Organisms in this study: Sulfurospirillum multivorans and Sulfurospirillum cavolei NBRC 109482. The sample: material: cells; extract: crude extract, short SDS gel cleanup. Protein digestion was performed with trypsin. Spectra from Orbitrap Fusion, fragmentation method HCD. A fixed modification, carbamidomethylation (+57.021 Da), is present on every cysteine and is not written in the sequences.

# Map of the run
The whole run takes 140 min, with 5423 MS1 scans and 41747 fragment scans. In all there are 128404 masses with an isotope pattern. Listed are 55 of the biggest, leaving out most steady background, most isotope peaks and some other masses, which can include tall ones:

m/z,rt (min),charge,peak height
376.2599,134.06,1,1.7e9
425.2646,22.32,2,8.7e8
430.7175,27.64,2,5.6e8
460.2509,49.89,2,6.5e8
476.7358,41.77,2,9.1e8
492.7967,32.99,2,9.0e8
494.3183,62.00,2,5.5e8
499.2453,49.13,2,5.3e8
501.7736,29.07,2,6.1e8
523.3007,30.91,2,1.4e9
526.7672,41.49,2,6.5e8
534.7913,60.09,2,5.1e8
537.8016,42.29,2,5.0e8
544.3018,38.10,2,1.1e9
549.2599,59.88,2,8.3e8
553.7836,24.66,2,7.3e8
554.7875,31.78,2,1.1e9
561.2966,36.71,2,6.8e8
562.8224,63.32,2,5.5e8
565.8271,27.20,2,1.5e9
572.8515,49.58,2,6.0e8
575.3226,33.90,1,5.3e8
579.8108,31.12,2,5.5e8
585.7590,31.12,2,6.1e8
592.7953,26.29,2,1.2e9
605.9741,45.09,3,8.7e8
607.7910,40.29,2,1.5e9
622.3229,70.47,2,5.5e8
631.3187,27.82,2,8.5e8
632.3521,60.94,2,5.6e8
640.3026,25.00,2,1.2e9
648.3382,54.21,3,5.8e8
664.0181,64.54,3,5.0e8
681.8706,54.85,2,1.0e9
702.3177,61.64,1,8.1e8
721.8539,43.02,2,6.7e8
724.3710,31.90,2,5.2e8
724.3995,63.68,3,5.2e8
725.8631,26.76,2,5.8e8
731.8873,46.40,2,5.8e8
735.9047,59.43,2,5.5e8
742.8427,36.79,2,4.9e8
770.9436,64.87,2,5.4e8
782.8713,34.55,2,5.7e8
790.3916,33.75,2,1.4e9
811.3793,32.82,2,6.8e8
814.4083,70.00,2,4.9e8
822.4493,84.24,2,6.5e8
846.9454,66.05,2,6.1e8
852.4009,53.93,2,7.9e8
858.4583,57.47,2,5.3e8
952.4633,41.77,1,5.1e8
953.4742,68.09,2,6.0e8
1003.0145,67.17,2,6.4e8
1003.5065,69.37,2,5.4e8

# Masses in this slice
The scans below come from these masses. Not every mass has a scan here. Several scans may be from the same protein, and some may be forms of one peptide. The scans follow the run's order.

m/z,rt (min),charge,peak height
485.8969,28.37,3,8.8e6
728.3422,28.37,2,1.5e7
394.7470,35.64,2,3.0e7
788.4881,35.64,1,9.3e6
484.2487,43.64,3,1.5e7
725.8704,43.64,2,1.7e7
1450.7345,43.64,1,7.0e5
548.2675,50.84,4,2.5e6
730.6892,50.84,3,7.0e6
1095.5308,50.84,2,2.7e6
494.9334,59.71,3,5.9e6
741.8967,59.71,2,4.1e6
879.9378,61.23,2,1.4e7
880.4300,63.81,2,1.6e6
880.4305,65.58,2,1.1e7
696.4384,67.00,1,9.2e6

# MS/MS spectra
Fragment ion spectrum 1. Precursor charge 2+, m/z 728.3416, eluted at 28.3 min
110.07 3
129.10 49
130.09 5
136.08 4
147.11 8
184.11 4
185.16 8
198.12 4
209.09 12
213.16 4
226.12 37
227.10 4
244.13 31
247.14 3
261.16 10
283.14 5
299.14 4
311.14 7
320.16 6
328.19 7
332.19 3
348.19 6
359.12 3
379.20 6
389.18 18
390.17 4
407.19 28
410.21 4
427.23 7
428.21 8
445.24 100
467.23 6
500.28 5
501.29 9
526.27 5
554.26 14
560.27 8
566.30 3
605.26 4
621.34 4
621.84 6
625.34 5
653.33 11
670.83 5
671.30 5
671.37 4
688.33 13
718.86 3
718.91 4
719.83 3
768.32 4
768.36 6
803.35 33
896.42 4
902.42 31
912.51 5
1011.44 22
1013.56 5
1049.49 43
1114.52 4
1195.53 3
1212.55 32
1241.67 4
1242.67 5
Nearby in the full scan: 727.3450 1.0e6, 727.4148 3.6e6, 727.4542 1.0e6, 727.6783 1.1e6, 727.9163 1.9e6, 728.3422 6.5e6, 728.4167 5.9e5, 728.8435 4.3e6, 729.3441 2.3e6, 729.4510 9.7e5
Assigned peaks:
147.11,y1 +K
261.16,y2 +N
348.19,y3 +S
445.24,y4 +P
560.27,y5 +D
688.33,y6 +Q
803.35,y7 +D
902.42,y8 +V
1049.49,y9 +F
1212.55,y10 +Y
670.83,y11^2 +K
244.13,b2 +DK
407.19,b3 +Y
554.26,b4 +F
653.33,b5 +V
768.36,b6 +D
896.42,b7 +Q
1011.44,b8 +D
1195.53,b10 +PS
129.10,y1-H2O
130.09,y1-NH3
427.23,y4-H2O
428.21,y4-NH3
671.30,y6-NH3
226.12,b2-H2O
227.10,b2-NH3
389.18,b3-H2O
390.17,b3-NH3
379.20,a3
526.27,a4
625.34,a5
719.83,prec-NH3^2
247.14,int(FV)
283.14,int(YF-CO)
299.14,int(PSN)
311.14,int(YF)
359.12,int(DQD)
410.21,int(YFV)
136.08,imm(Y)
Proposed peptide: DKYFVDQDPSNK [near certain]
Protein: Phosphoenolpyruvate carboxykinase (ATP) (pckA, A0AA86AKD5)

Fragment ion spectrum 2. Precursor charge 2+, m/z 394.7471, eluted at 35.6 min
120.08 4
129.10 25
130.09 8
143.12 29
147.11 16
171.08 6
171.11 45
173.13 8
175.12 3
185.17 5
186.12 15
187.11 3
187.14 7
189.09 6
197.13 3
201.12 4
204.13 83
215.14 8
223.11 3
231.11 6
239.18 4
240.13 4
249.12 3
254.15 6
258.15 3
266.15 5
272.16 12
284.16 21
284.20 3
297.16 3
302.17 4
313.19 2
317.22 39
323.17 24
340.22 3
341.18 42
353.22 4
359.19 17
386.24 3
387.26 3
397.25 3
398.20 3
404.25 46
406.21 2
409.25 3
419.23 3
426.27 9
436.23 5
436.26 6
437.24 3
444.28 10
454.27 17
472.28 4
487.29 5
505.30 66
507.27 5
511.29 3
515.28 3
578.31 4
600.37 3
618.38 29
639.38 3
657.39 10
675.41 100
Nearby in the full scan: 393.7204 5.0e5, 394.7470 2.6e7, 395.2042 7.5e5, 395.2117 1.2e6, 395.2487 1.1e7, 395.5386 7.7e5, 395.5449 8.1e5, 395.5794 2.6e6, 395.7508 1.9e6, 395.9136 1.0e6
Assigned peaks:
147.11,y1 +K
204.13,y2 +G
317.22,y3 +I
404.25,y4 +S
505.30,y5 +T
618.38,y6 +L
675.41,y7 +G
171.11,b2 +LG
284.20,b3 +L
472.28,b5 +TS
129.10,y1-H2O
130.09,y1-NH3
186.12,y2-H2O
187.11,y2-NH3
386.24,y4-H2O
487.29,y5-H2O
600.37,y6-H2O
657.39,y7-H2O
454.27,b5-H2O
143.12,a2
444.28,a5
171.08,int(TS-H2O)
173.13,int(SI-CO)
187.14,int(LT-CO)
189.09,int(TS)
197.13,int(LT-H2O)
201.12,int(SI)
215.14,int(LT)
240.13,int(SIG-H2O)
254.15,int(GLT-H2O)
258.15,int(SIG)
272.16,int(GLT)
284.16,int(LTS-H2O)
302.17,int(LTS)
359.19,int(GLTS)
Proposed peptide: LGLTSIGK [near certain]
Protein: Phosphoenolpyruvate carboxykinase (ATP) (pckA, A0AA86AKD5)
Probably co-isolated: KYNLSAAFNR, 3+, precursor 395.21. Ions: y1 175.12, b3 406.21, y3 436.23, y4 507.27, y5 578.31

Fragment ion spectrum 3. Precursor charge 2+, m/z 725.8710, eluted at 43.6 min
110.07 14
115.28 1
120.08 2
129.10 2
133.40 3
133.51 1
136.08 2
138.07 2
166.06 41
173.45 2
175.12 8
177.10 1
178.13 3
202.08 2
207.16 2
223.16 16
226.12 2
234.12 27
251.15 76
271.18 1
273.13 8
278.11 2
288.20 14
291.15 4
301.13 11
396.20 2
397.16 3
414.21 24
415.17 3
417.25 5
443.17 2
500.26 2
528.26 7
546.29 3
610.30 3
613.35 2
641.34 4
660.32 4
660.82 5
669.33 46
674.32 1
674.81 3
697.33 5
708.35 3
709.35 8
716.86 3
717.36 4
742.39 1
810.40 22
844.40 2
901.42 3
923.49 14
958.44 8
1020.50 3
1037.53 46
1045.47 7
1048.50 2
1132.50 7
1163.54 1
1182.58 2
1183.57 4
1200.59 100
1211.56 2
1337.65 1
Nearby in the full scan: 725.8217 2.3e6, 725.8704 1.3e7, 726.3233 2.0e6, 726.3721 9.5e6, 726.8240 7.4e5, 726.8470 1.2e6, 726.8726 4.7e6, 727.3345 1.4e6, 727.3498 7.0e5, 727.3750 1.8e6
Assigned peaks:
175.12,y1 +R
288.20,y2 +L
417.25,y3 +E
546.29,y4 +E
709.35,y5 +Y
810.40,y6 +T
923.49,y7 +L
1037.53,y8 +N
1200.59,y9 +Y
1337.65,y10 +H
669.33,y10^2
251.15,b2 +IH
414.21,b3 +Y
528.26,b4 +N
641.34,b5 +L
742.39,b6 +T
1163.54,b9 +YEE
271.18,y2-NH3
1020.50,y8-NH3
1182.58,y9-H2O
1183.57,y9-NH3
660.32,y10-H2O^2
660.82,y10-NH3^2
396.20,b3-H2O
223.16,a2
500.26,a4
613.35,a5
716.86,prec-H2O^2
717.36,prec-NH3^2
273.13,int(HY-CO)
278.11,int(YN)
301.13,int(HY)
415.17,int(HYN)
110.07,imm(H)
136.08,imm(Y)
Proposed peptide: IHYNLTYEELR [near certain]
Protein: Phosphoenolpyruvate carboxykinase (ATP) (pckA, A0AA86AKD5)

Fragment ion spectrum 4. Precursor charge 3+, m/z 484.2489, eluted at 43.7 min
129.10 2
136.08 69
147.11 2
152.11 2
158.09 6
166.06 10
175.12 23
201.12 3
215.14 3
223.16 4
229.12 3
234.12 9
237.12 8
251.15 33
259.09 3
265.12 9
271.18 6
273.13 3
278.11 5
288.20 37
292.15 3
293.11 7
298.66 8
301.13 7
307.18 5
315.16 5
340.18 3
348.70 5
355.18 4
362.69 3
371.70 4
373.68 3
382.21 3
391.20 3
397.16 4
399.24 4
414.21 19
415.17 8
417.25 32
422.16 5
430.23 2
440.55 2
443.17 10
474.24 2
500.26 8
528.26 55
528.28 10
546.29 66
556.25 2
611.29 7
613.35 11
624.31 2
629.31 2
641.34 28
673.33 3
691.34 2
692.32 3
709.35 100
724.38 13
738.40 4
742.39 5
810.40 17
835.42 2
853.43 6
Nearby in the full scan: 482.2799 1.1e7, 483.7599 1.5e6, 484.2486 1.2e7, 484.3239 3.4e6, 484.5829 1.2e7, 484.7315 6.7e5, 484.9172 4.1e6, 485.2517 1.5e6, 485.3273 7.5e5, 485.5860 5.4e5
Same neutral mass as scan 3, in a different charge state and at about the same time. Recurring here: that scan's b5, b6, y1, y2, y3, y4, y5 and y6.
Assigned peaks:
175.12,y1 +R
288.20,y2 +L
417.25,y3 +E
546.29,y4 +E
709.35,y5 +Y
355.18,y5^2
810.40,y6 +T
251.15,b2 +IH
414.21,b3 +Y
528.26,b4 +N
641.34,b5 +L
742.39,b6 +T
371.70,b6^2
158.09,y1-NH3
271.18,y2-NH3
399.24,y3-H2O
528.28,y4-H2O
691.34,y5-H2O
692.32,y5-NH3
624.31,b5-NH3
724.38,b6-H2O
362.69,b6-H2O^2
223.16,a2
500.26,a4
613.35,a5
215.14,int(LT)
237.12,int(TY-CO)
259.09,int(EE)
265.12,int(TY)
273.13,int(HY-CO)
278.11,int(YN)
293.11,int(YE)
301.13,int(HY)
391.20,int(YNL)
415.17,int(HYN)
422.16,int(YEE)
136.08,imm(Y)
Proposed peptide: IHYNLTYEELR [near certain]
Protein: Phosphoenolpyruvate carboxykinase (ATP) (pckA, A0AA86AKD5)

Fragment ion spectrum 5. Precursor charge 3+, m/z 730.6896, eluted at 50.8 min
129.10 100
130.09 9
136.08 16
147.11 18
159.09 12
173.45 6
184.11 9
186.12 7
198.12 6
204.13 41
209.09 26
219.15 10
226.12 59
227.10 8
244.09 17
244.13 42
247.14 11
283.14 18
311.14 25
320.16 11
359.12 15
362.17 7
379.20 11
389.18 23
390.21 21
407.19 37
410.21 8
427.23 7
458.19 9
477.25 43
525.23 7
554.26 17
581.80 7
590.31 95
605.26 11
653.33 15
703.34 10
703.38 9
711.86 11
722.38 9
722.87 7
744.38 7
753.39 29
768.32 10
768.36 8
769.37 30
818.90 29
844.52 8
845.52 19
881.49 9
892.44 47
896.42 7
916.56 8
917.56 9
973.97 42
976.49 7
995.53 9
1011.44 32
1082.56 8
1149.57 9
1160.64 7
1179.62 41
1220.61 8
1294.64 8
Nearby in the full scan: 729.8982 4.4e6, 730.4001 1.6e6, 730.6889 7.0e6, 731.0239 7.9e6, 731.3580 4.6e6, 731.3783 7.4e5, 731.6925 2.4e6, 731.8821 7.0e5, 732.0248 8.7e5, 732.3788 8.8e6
Relative to scan 1, the neutral mass is about 734.38 Da heavier. Shared peaks include scan 1's b2, b3, b4, b5, b6, b7, b8 and y1. Shifted by that mass: scan 1's y2 to 995.53 (y8 here), y3 to 1082.56 (y9 here), y4 to 1179.62 (y10 here), y5 to 1294.64 (y11 here).
Assigned peaks:
147.11,y1 +K
204.13,y2 +G
390.21,y3 +W
477.25,y4 +S
753.39,y6 +YI
881.49,y7 +K
995.53,y8 +N
1082.56,y9 +S
1179.62,y10 +P
590.31,y10^2
1294.64,y11 +D
711.86,y12^2 +Q
769.37,y13^2 +D
818.90,y14^2 +V
892.44,y15^2 +F
973.97,y16^2 +Y
244.13,b2 +DK
407.19,b3 +Y
554.26,b4 +F
653.33,b5 +V
768.36,b6 +D
896.42,b7 +Q
1011.44,b8 +D
129.10,y1-H2O
130.09,y1-NH3
186.12,y2-H2O
581.80,y10-NH3^2
703.34,y12-NH3^2
226.12,b2-H2O
227.10,b2-NH3
389.18,b3-H2O
379.20,a3
219.15,int(FV-CO)
244.09,int(DQ)
247.14,int(FV)
283.14,int(YF-CO)
311.14,int(YF)
359.12,int(DQD)
362.17,int(FVD)
410.21,int(YFV)
427.23,int(PSNK)
458.19,int(VDQD)
525.23,int(YFVD)
703.38,int(PSNKYI)
136.08,imm(Y)
159.09,imm(W)
Proposed peptide: DKYFVDQDPSNKYISWGK [near certain]
Protein: Phosphoenolpyruvate carboxykinase (ATP) (pckA, A0AA86AKD5)

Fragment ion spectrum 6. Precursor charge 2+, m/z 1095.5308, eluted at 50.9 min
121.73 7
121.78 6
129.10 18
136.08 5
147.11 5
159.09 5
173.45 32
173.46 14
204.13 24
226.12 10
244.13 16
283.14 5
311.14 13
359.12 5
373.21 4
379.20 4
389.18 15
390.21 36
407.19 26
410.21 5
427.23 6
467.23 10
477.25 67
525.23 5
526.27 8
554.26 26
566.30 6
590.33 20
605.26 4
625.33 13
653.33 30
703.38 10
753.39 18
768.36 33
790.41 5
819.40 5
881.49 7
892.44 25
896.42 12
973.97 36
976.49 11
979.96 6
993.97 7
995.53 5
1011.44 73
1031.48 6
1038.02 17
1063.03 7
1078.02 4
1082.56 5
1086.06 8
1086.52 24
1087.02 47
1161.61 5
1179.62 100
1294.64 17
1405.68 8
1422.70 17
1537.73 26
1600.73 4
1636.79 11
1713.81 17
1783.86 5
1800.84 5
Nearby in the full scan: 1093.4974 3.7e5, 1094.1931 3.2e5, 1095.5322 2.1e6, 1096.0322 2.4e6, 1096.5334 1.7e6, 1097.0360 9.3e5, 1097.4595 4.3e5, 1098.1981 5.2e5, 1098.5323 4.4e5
The same neutral mass as scan 5, in a different charge state and at about the same time. The peaks in common include scan 5's y6, y7, y8, y9, y10, y11, y15^2 and y16^2.
Assigned peaks:
147.11,y1 +K
204.13,y2 +G
390.21,y3 +W
477.25,y4 +S
590.33,y5 +I
753.39,y6 +Y
881.49,y7 +K
995.53,y8 +N
1082.56,y9 +S
1179.62,y10 +P
1294.64,y11 +D
1422.70,y12 +Q
1537.73,y13 +D
1636.79,y14 +V
1783.86,y15 +F
892.44,y15^2
973.97,y16^2 +Y
1038.02,y17^2 +K
244.13,b2 +DK
407.19,b3 +Y
554.26,b4 +F
653.33,b5 +V
768.36,b6 +D
896.42,b7 +Q
1011.44,b8 +D
1600.73,b13
1713.81,b14 +I
1800.84,b15 +S
993.97,b16^2 +W
129.10,y1-H2O
1161.61,y10-H2O
1405.68,y12-NH3
226.12,b2-H2O
389.18,b3-H2O
379.20,a3
526.27,a4
625.33,a5
1086.52,prec-H2O^2
1087.02,prec-NH3^2
283.14,int(YF-CO)
311.14,int(YF)
359.12,int(DQD)
410.21,int(YFV)
427.23,int(PSNK)
525.23,int(YFVD)
703.38,int(PSNKYI)
136.08,imm(Y)
159.09,imm(W)
Proposed peptide: DKYFVDQDPSNKYISWGK [near certain]
Protein: Phosphoenolpyruvate carboxykinase (ATP) (pckA, A0AA86AKD5)

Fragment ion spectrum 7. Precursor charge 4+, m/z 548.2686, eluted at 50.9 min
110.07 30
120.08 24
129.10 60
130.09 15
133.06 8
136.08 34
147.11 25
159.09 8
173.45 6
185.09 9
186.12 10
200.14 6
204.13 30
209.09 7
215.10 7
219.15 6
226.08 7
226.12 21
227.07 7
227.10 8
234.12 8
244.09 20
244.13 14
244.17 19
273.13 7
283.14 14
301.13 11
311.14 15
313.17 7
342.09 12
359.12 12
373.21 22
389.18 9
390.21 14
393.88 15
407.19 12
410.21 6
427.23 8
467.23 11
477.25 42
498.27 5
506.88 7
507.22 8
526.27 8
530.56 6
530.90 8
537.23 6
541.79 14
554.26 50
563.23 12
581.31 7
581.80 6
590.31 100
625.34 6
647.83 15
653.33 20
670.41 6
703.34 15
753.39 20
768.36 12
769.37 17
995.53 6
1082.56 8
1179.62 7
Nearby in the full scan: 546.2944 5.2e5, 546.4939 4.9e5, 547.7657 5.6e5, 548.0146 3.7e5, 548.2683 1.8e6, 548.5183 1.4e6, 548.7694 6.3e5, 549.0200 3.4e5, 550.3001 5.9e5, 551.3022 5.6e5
Same neutral mass as scan 5, at another charge and at about the same time. Shared peaks include scan 5's y3, y4, y6, y8, y9, y10, y10^2 and y13^2.
Assigned peaks:
147.11,y1 +K
204.13,y2 +G
390.21,y3 +W
477.25,y4 +S
753.39,y6 +YI
995.53,y8 +NK
498.27,y8^2
1082.56,y9 +S
541.79,y9^2
1179.62,y10 +P
590.31,y10^2
393.88,y10^3
647.83,y11^2 +D
769.37,y13^2 +DQ
244.13,b2 +DK
407.19,b3 +Y
554.26,b4 +F
653.33,b5 +V
768.36,b6 +D
129.10,y1-H2O
130.09,y1-NH3
186.12,y2-H2O
581.31,y10-H2O^2
581.80,y10-NH3^2
703.34,y12-NH3^2
226.12,b2-H2O
227.10,b2-NH3
389.18,b3-H2O
537.23,b4-NH3
526.27,a4
625.34,a5
185.09,int(PS)
215.10,int(VD)
244.09,int(DQ)
283.14,int(YF-CO)
311.14,int(YF)
359.12,int(DQD)
410.21,int(YFV)
427.23,int(PSNK)
120.08,imm(F)
136.08,imm(Y)
159.09,imm(W)
Proposed peptide: DKYFVDQDPSNKYISWGK [near certain]
Protein: Phosphoenolpyruvate carboxykinase (ATP) (pckA, A0AA86AKD5)

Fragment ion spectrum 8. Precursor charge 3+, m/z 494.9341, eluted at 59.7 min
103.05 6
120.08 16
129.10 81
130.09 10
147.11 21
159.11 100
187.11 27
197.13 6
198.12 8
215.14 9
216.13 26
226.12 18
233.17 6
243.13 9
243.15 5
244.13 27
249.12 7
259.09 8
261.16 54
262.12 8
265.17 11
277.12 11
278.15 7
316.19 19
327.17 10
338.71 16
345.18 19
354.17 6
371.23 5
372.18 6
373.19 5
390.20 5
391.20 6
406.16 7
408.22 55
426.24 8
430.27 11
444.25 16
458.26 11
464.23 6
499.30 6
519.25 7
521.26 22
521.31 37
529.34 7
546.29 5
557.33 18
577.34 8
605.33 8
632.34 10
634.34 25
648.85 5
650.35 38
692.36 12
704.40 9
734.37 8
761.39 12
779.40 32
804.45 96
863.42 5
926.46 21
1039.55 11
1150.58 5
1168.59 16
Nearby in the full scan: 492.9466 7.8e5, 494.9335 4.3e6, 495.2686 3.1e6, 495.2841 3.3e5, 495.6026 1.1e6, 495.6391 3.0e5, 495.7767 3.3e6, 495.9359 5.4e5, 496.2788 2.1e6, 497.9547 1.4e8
Assigned peaks:
147.11,y1 +K
261.16,y2 +N
408.22,y3 +F
521.31,y4 +L
650.35,y5 +E
779.40,y6 +E
390.20,y6^2
926.46,y7 +F
1039.55,y8 +I
1168.59,y9 +E
648.85,y10^2 +K
692.36,y11^2 +S
187.11,b2 +VS
444.25,b4 +KE
557.33,b5 +I
704.40,b6 +F
129.10,y1-H2O
130.09,y1-NH3
243.15,y2-H2O
244.13,y2-NH3
391.20,y3-NH3
632.34,y5-H2O
761.39,y6-H2O
1150.58,y9-H2O
426.24,b4-H2O
159.11,a2
529.34,a5
198.12,int(SK-H2O)
215.14,int(EI-CO)
216.13,int(SK)
243.13,int(EI)
249.12,int(FE-CO)
259.09,int(EE)
262.12,int(FN)
277.12,int(FE)
327.17,int(SKE-H2O)
345.18,int(SKE)
354.17,int(EEL-H2O)
371.23,int(KEI)
372.18,int(EEL)
406.16,int(FEE)
458.26,int(SKEI)
519.25,int(EIFE)
120.08,imm(F)
Proposed peptide: VSKEIFEELFNK [near certain]
Protein: Phosphoenolpyruvate carboxykinase (ATP) (pckA, A0AA86AKD5)

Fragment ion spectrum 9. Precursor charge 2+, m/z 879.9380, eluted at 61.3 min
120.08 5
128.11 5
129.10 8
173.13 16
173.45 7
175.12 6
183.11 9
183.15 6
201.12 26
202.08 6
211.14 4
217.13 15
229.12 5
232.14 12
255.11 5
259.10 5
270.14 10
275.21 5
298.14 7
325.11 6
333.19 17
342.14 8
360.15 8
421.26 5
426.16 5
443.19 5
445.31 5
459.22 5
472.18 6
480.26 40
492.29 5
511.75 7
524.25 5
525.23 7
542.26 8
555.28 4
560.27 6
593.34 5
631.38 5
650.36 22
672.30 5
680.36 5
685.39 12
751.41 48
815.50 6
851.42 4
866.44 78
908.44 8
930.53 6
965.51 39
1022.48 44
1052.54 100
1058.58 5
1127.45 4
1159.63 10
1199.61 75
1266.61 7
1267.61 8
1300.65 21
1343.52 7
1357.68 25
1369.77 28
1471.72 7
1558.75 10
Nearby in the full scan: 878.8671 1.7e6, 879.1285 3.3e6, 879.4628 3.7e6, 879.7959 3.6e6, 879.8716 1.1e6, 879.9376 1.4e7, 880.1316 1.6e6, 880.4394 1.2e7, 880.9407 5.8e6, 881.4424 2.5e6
Assigned peaks:
175.12,y1 +R
232.14,y2 +G
333.19,y3 +T
480.26,y4 +F
593.34,y5 +I
650.36,y6 +G
751.41,y7 +T
866.44,y8 +D
965.51,y9 +V
1052.54,y10 +S
1199.61,y11 +F
1300.65,y12 +T
1357.68,y13 +G
1471.72,y14 +N
1558.75,y15 +S
201.12,b2 +VT
459.22,b5 +SNG
560.27,b6 +T
183.11,b2-H2O
270.14,b3-H2O
542.26,b6-H2O
173.13,a2
202.08,int(SN)
259.10,int(SNG)
360.15,int(TSNG)
120.08,imm(F)
Proposed peptide: VTSNGTFSVDTGIFTGR [near certain]
Protein: Phosphoenolpyruvate carboxykinase (ATP) (pckA, A0AA86AKD5)
Probably co-isolated: AIVHAGMGNGNPFPLTQDALADAVKK, 3+, precursor 879.13. Ions: y2 275.21, b4 421.26, y4 445.31, b5 492.29, y6 631.38, b7 680.36, y8 815.50, b9 851.42, b10 908.44, y9 930.53, b11 1022.48, y10 1058.58, y11 1159.63, b13 1266.61, y13 1369.77

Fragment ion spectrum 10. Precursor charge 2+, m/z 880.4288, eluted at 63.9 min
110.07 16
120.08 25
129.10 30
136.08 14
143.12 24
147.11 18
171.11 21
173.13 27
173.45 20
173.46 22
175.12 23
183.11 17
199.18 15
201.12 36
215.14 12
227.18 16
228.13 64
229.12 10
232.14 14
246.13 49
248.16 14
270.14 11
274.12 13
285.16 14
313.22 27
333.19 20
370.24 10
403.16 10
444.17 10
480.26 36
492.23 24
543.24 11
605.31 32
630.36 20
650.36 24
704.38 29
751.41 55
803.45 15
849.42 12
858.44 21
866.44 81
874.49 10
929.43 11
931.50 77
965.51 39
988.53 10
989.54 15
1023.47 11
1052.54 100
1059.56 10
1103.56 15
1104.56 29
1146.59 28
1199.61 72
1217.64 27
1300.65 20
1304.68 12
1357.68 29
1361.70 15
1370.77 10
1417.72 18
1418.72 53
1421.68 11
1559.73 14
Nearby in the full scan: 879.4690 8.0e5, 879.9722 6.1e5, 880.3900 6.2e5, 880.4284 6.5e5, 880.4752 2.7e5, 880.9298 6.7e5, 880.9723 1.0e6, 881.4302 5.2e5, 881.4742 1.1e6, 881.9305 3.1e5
Compared with scan 9, this peptide measures about 0.98 Da heavier. Shared peaks include that scan's y6, y7, y8, y9, y10, y11, y12 and y13. Moved by the same mass: that scan's y15 to 1559.73.
Assigned peaks:
175.12,y1 +R
232.14,y2 +G
333.19,y3 +T
480.26,y4 +F
650.36,y6 +GI
751.41,y7 +T
866.44,y8 +D
965.51,y9 +V
1052.54,y10 +S
1199.61,y11 +F
1300.65,y12 +T
1357.68,y13 +G
1559.73,y15 +SN[Deamidated]
201.12,b2 +VT
849.42,y8-NH3
183.11,b2-H2O
270.14,b3-H2O
543.24,b6-H2O
173.13,a2
143.12,int(GI-CO)
171.11,int(GI)
120.08,imm(F)
Proposed peptide: VTSN[Deamidated]GTFSVDTGIFTGR [near certain]
Protein: Phosphoenolpyruvate carboxykinase (ATP) (pckA, A0AA86AKD5)

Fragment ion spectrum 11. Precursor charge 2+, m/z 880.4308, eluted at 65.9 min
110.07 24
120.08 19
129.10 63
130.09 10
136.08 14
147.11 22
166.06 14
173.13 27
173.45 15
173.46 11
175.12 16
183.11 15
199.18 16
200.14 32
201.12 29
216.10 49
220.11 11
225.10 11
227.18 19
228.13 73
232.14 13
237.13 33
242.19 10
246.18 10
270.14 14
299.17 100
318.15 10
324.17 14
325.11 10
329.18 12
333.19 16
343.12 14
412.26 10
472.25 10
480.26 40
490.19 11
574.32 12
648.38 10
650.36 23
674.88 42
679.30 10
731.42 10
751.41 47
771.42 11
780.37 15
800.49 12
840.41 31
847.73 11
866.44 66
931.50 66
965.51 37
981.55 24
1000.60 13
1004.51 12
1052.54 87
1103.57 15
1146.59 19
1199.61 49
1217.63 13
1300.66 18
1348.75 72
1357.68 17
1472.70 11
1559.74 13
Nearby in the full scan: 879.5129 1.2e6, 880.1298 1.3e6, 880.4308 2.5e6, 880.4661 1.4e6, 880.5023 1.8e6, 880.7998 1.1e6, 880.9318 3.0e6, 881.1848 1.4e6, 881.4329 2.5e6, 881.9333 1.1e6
Same precursor as scan 10, but 2 min later. The peaks in common include scan 10's y7, y8, y9, y10, y11, y12, y13 and y15.
Assigned peaks:
175.12,y1 +R
232.14,y2 +G
333.19,y3 +T
480.26,y4 +F
650.36,y6 +GI
751.41,y7 +T
866.44,y8 +D
965.51,y9 +V
1052.54,y10 +S
1199.61,y11 +F
1300.66,y12 +T
1357.68,y13 +G
1472.70,y14 +N[Deamidated]
1559.74,y15 +S
780.37,y15^2
201.12,b2 +VT
183.11,b2-H2O
270.14,b3-H2O
173.13,a2
120.08,imm(F)
Proposed peptide: VTSN[Deamidated]GTFSVDTGIFTGR [very likely]
Protein: Phosphoenolpyruvate carboxykinase (ATP) (pckA, A0AA86AKD5)

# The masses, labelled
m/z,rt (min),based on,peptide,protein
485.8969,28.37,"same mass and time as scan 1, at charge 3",DKYFVDQDPSNK,pckA
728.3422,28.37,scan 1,DKYFVDQDPSNK,pckA
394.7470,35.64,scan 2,LGLTSIGK,pckA
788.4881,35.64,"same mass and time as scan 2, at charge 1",LGLTSIGK,pckA
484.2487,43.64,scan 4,IHYNLTYEELR,pckA
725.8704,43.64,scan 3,IHYNLTYEELR,pckA
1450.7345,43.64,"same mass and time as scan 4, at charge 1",IHYNLTYEELR,pckA
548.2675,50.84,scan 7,DKYFVDQDPSNKYISWGK,pckA
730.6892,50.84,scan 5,DKYFVDQDPSNKYISWGK,pckA
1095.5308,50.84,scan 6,DKYFVDQDPSNKYISWGK,pckA
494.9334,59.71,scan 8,VSKEIFEELFNK,pckA
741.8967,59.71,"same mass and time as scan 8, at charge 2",VSKEIFEELFNK,pckA
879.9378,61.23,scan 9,VTSNGTFSVDTGIFTGR,pckA
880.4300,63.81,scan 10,VTSN[Deamidated]GTFSVDTGIFTGR,pckA
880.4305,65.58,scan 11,VTSN[Deamidated]GTFSVDTGIFTGR,pckA
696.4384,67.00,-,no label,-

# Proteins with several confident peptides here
- Scans 1, 2, 3, 4, 5, 6, 7, 8, 9, 10 and 11: 6 peptides of Phosphoenolpyruvate carboxykinase (ATP) (pckA, A0AA86AKD5). These scans cover residues 10-28, 39-55, 59-76 and 81-92 of its 525 residues.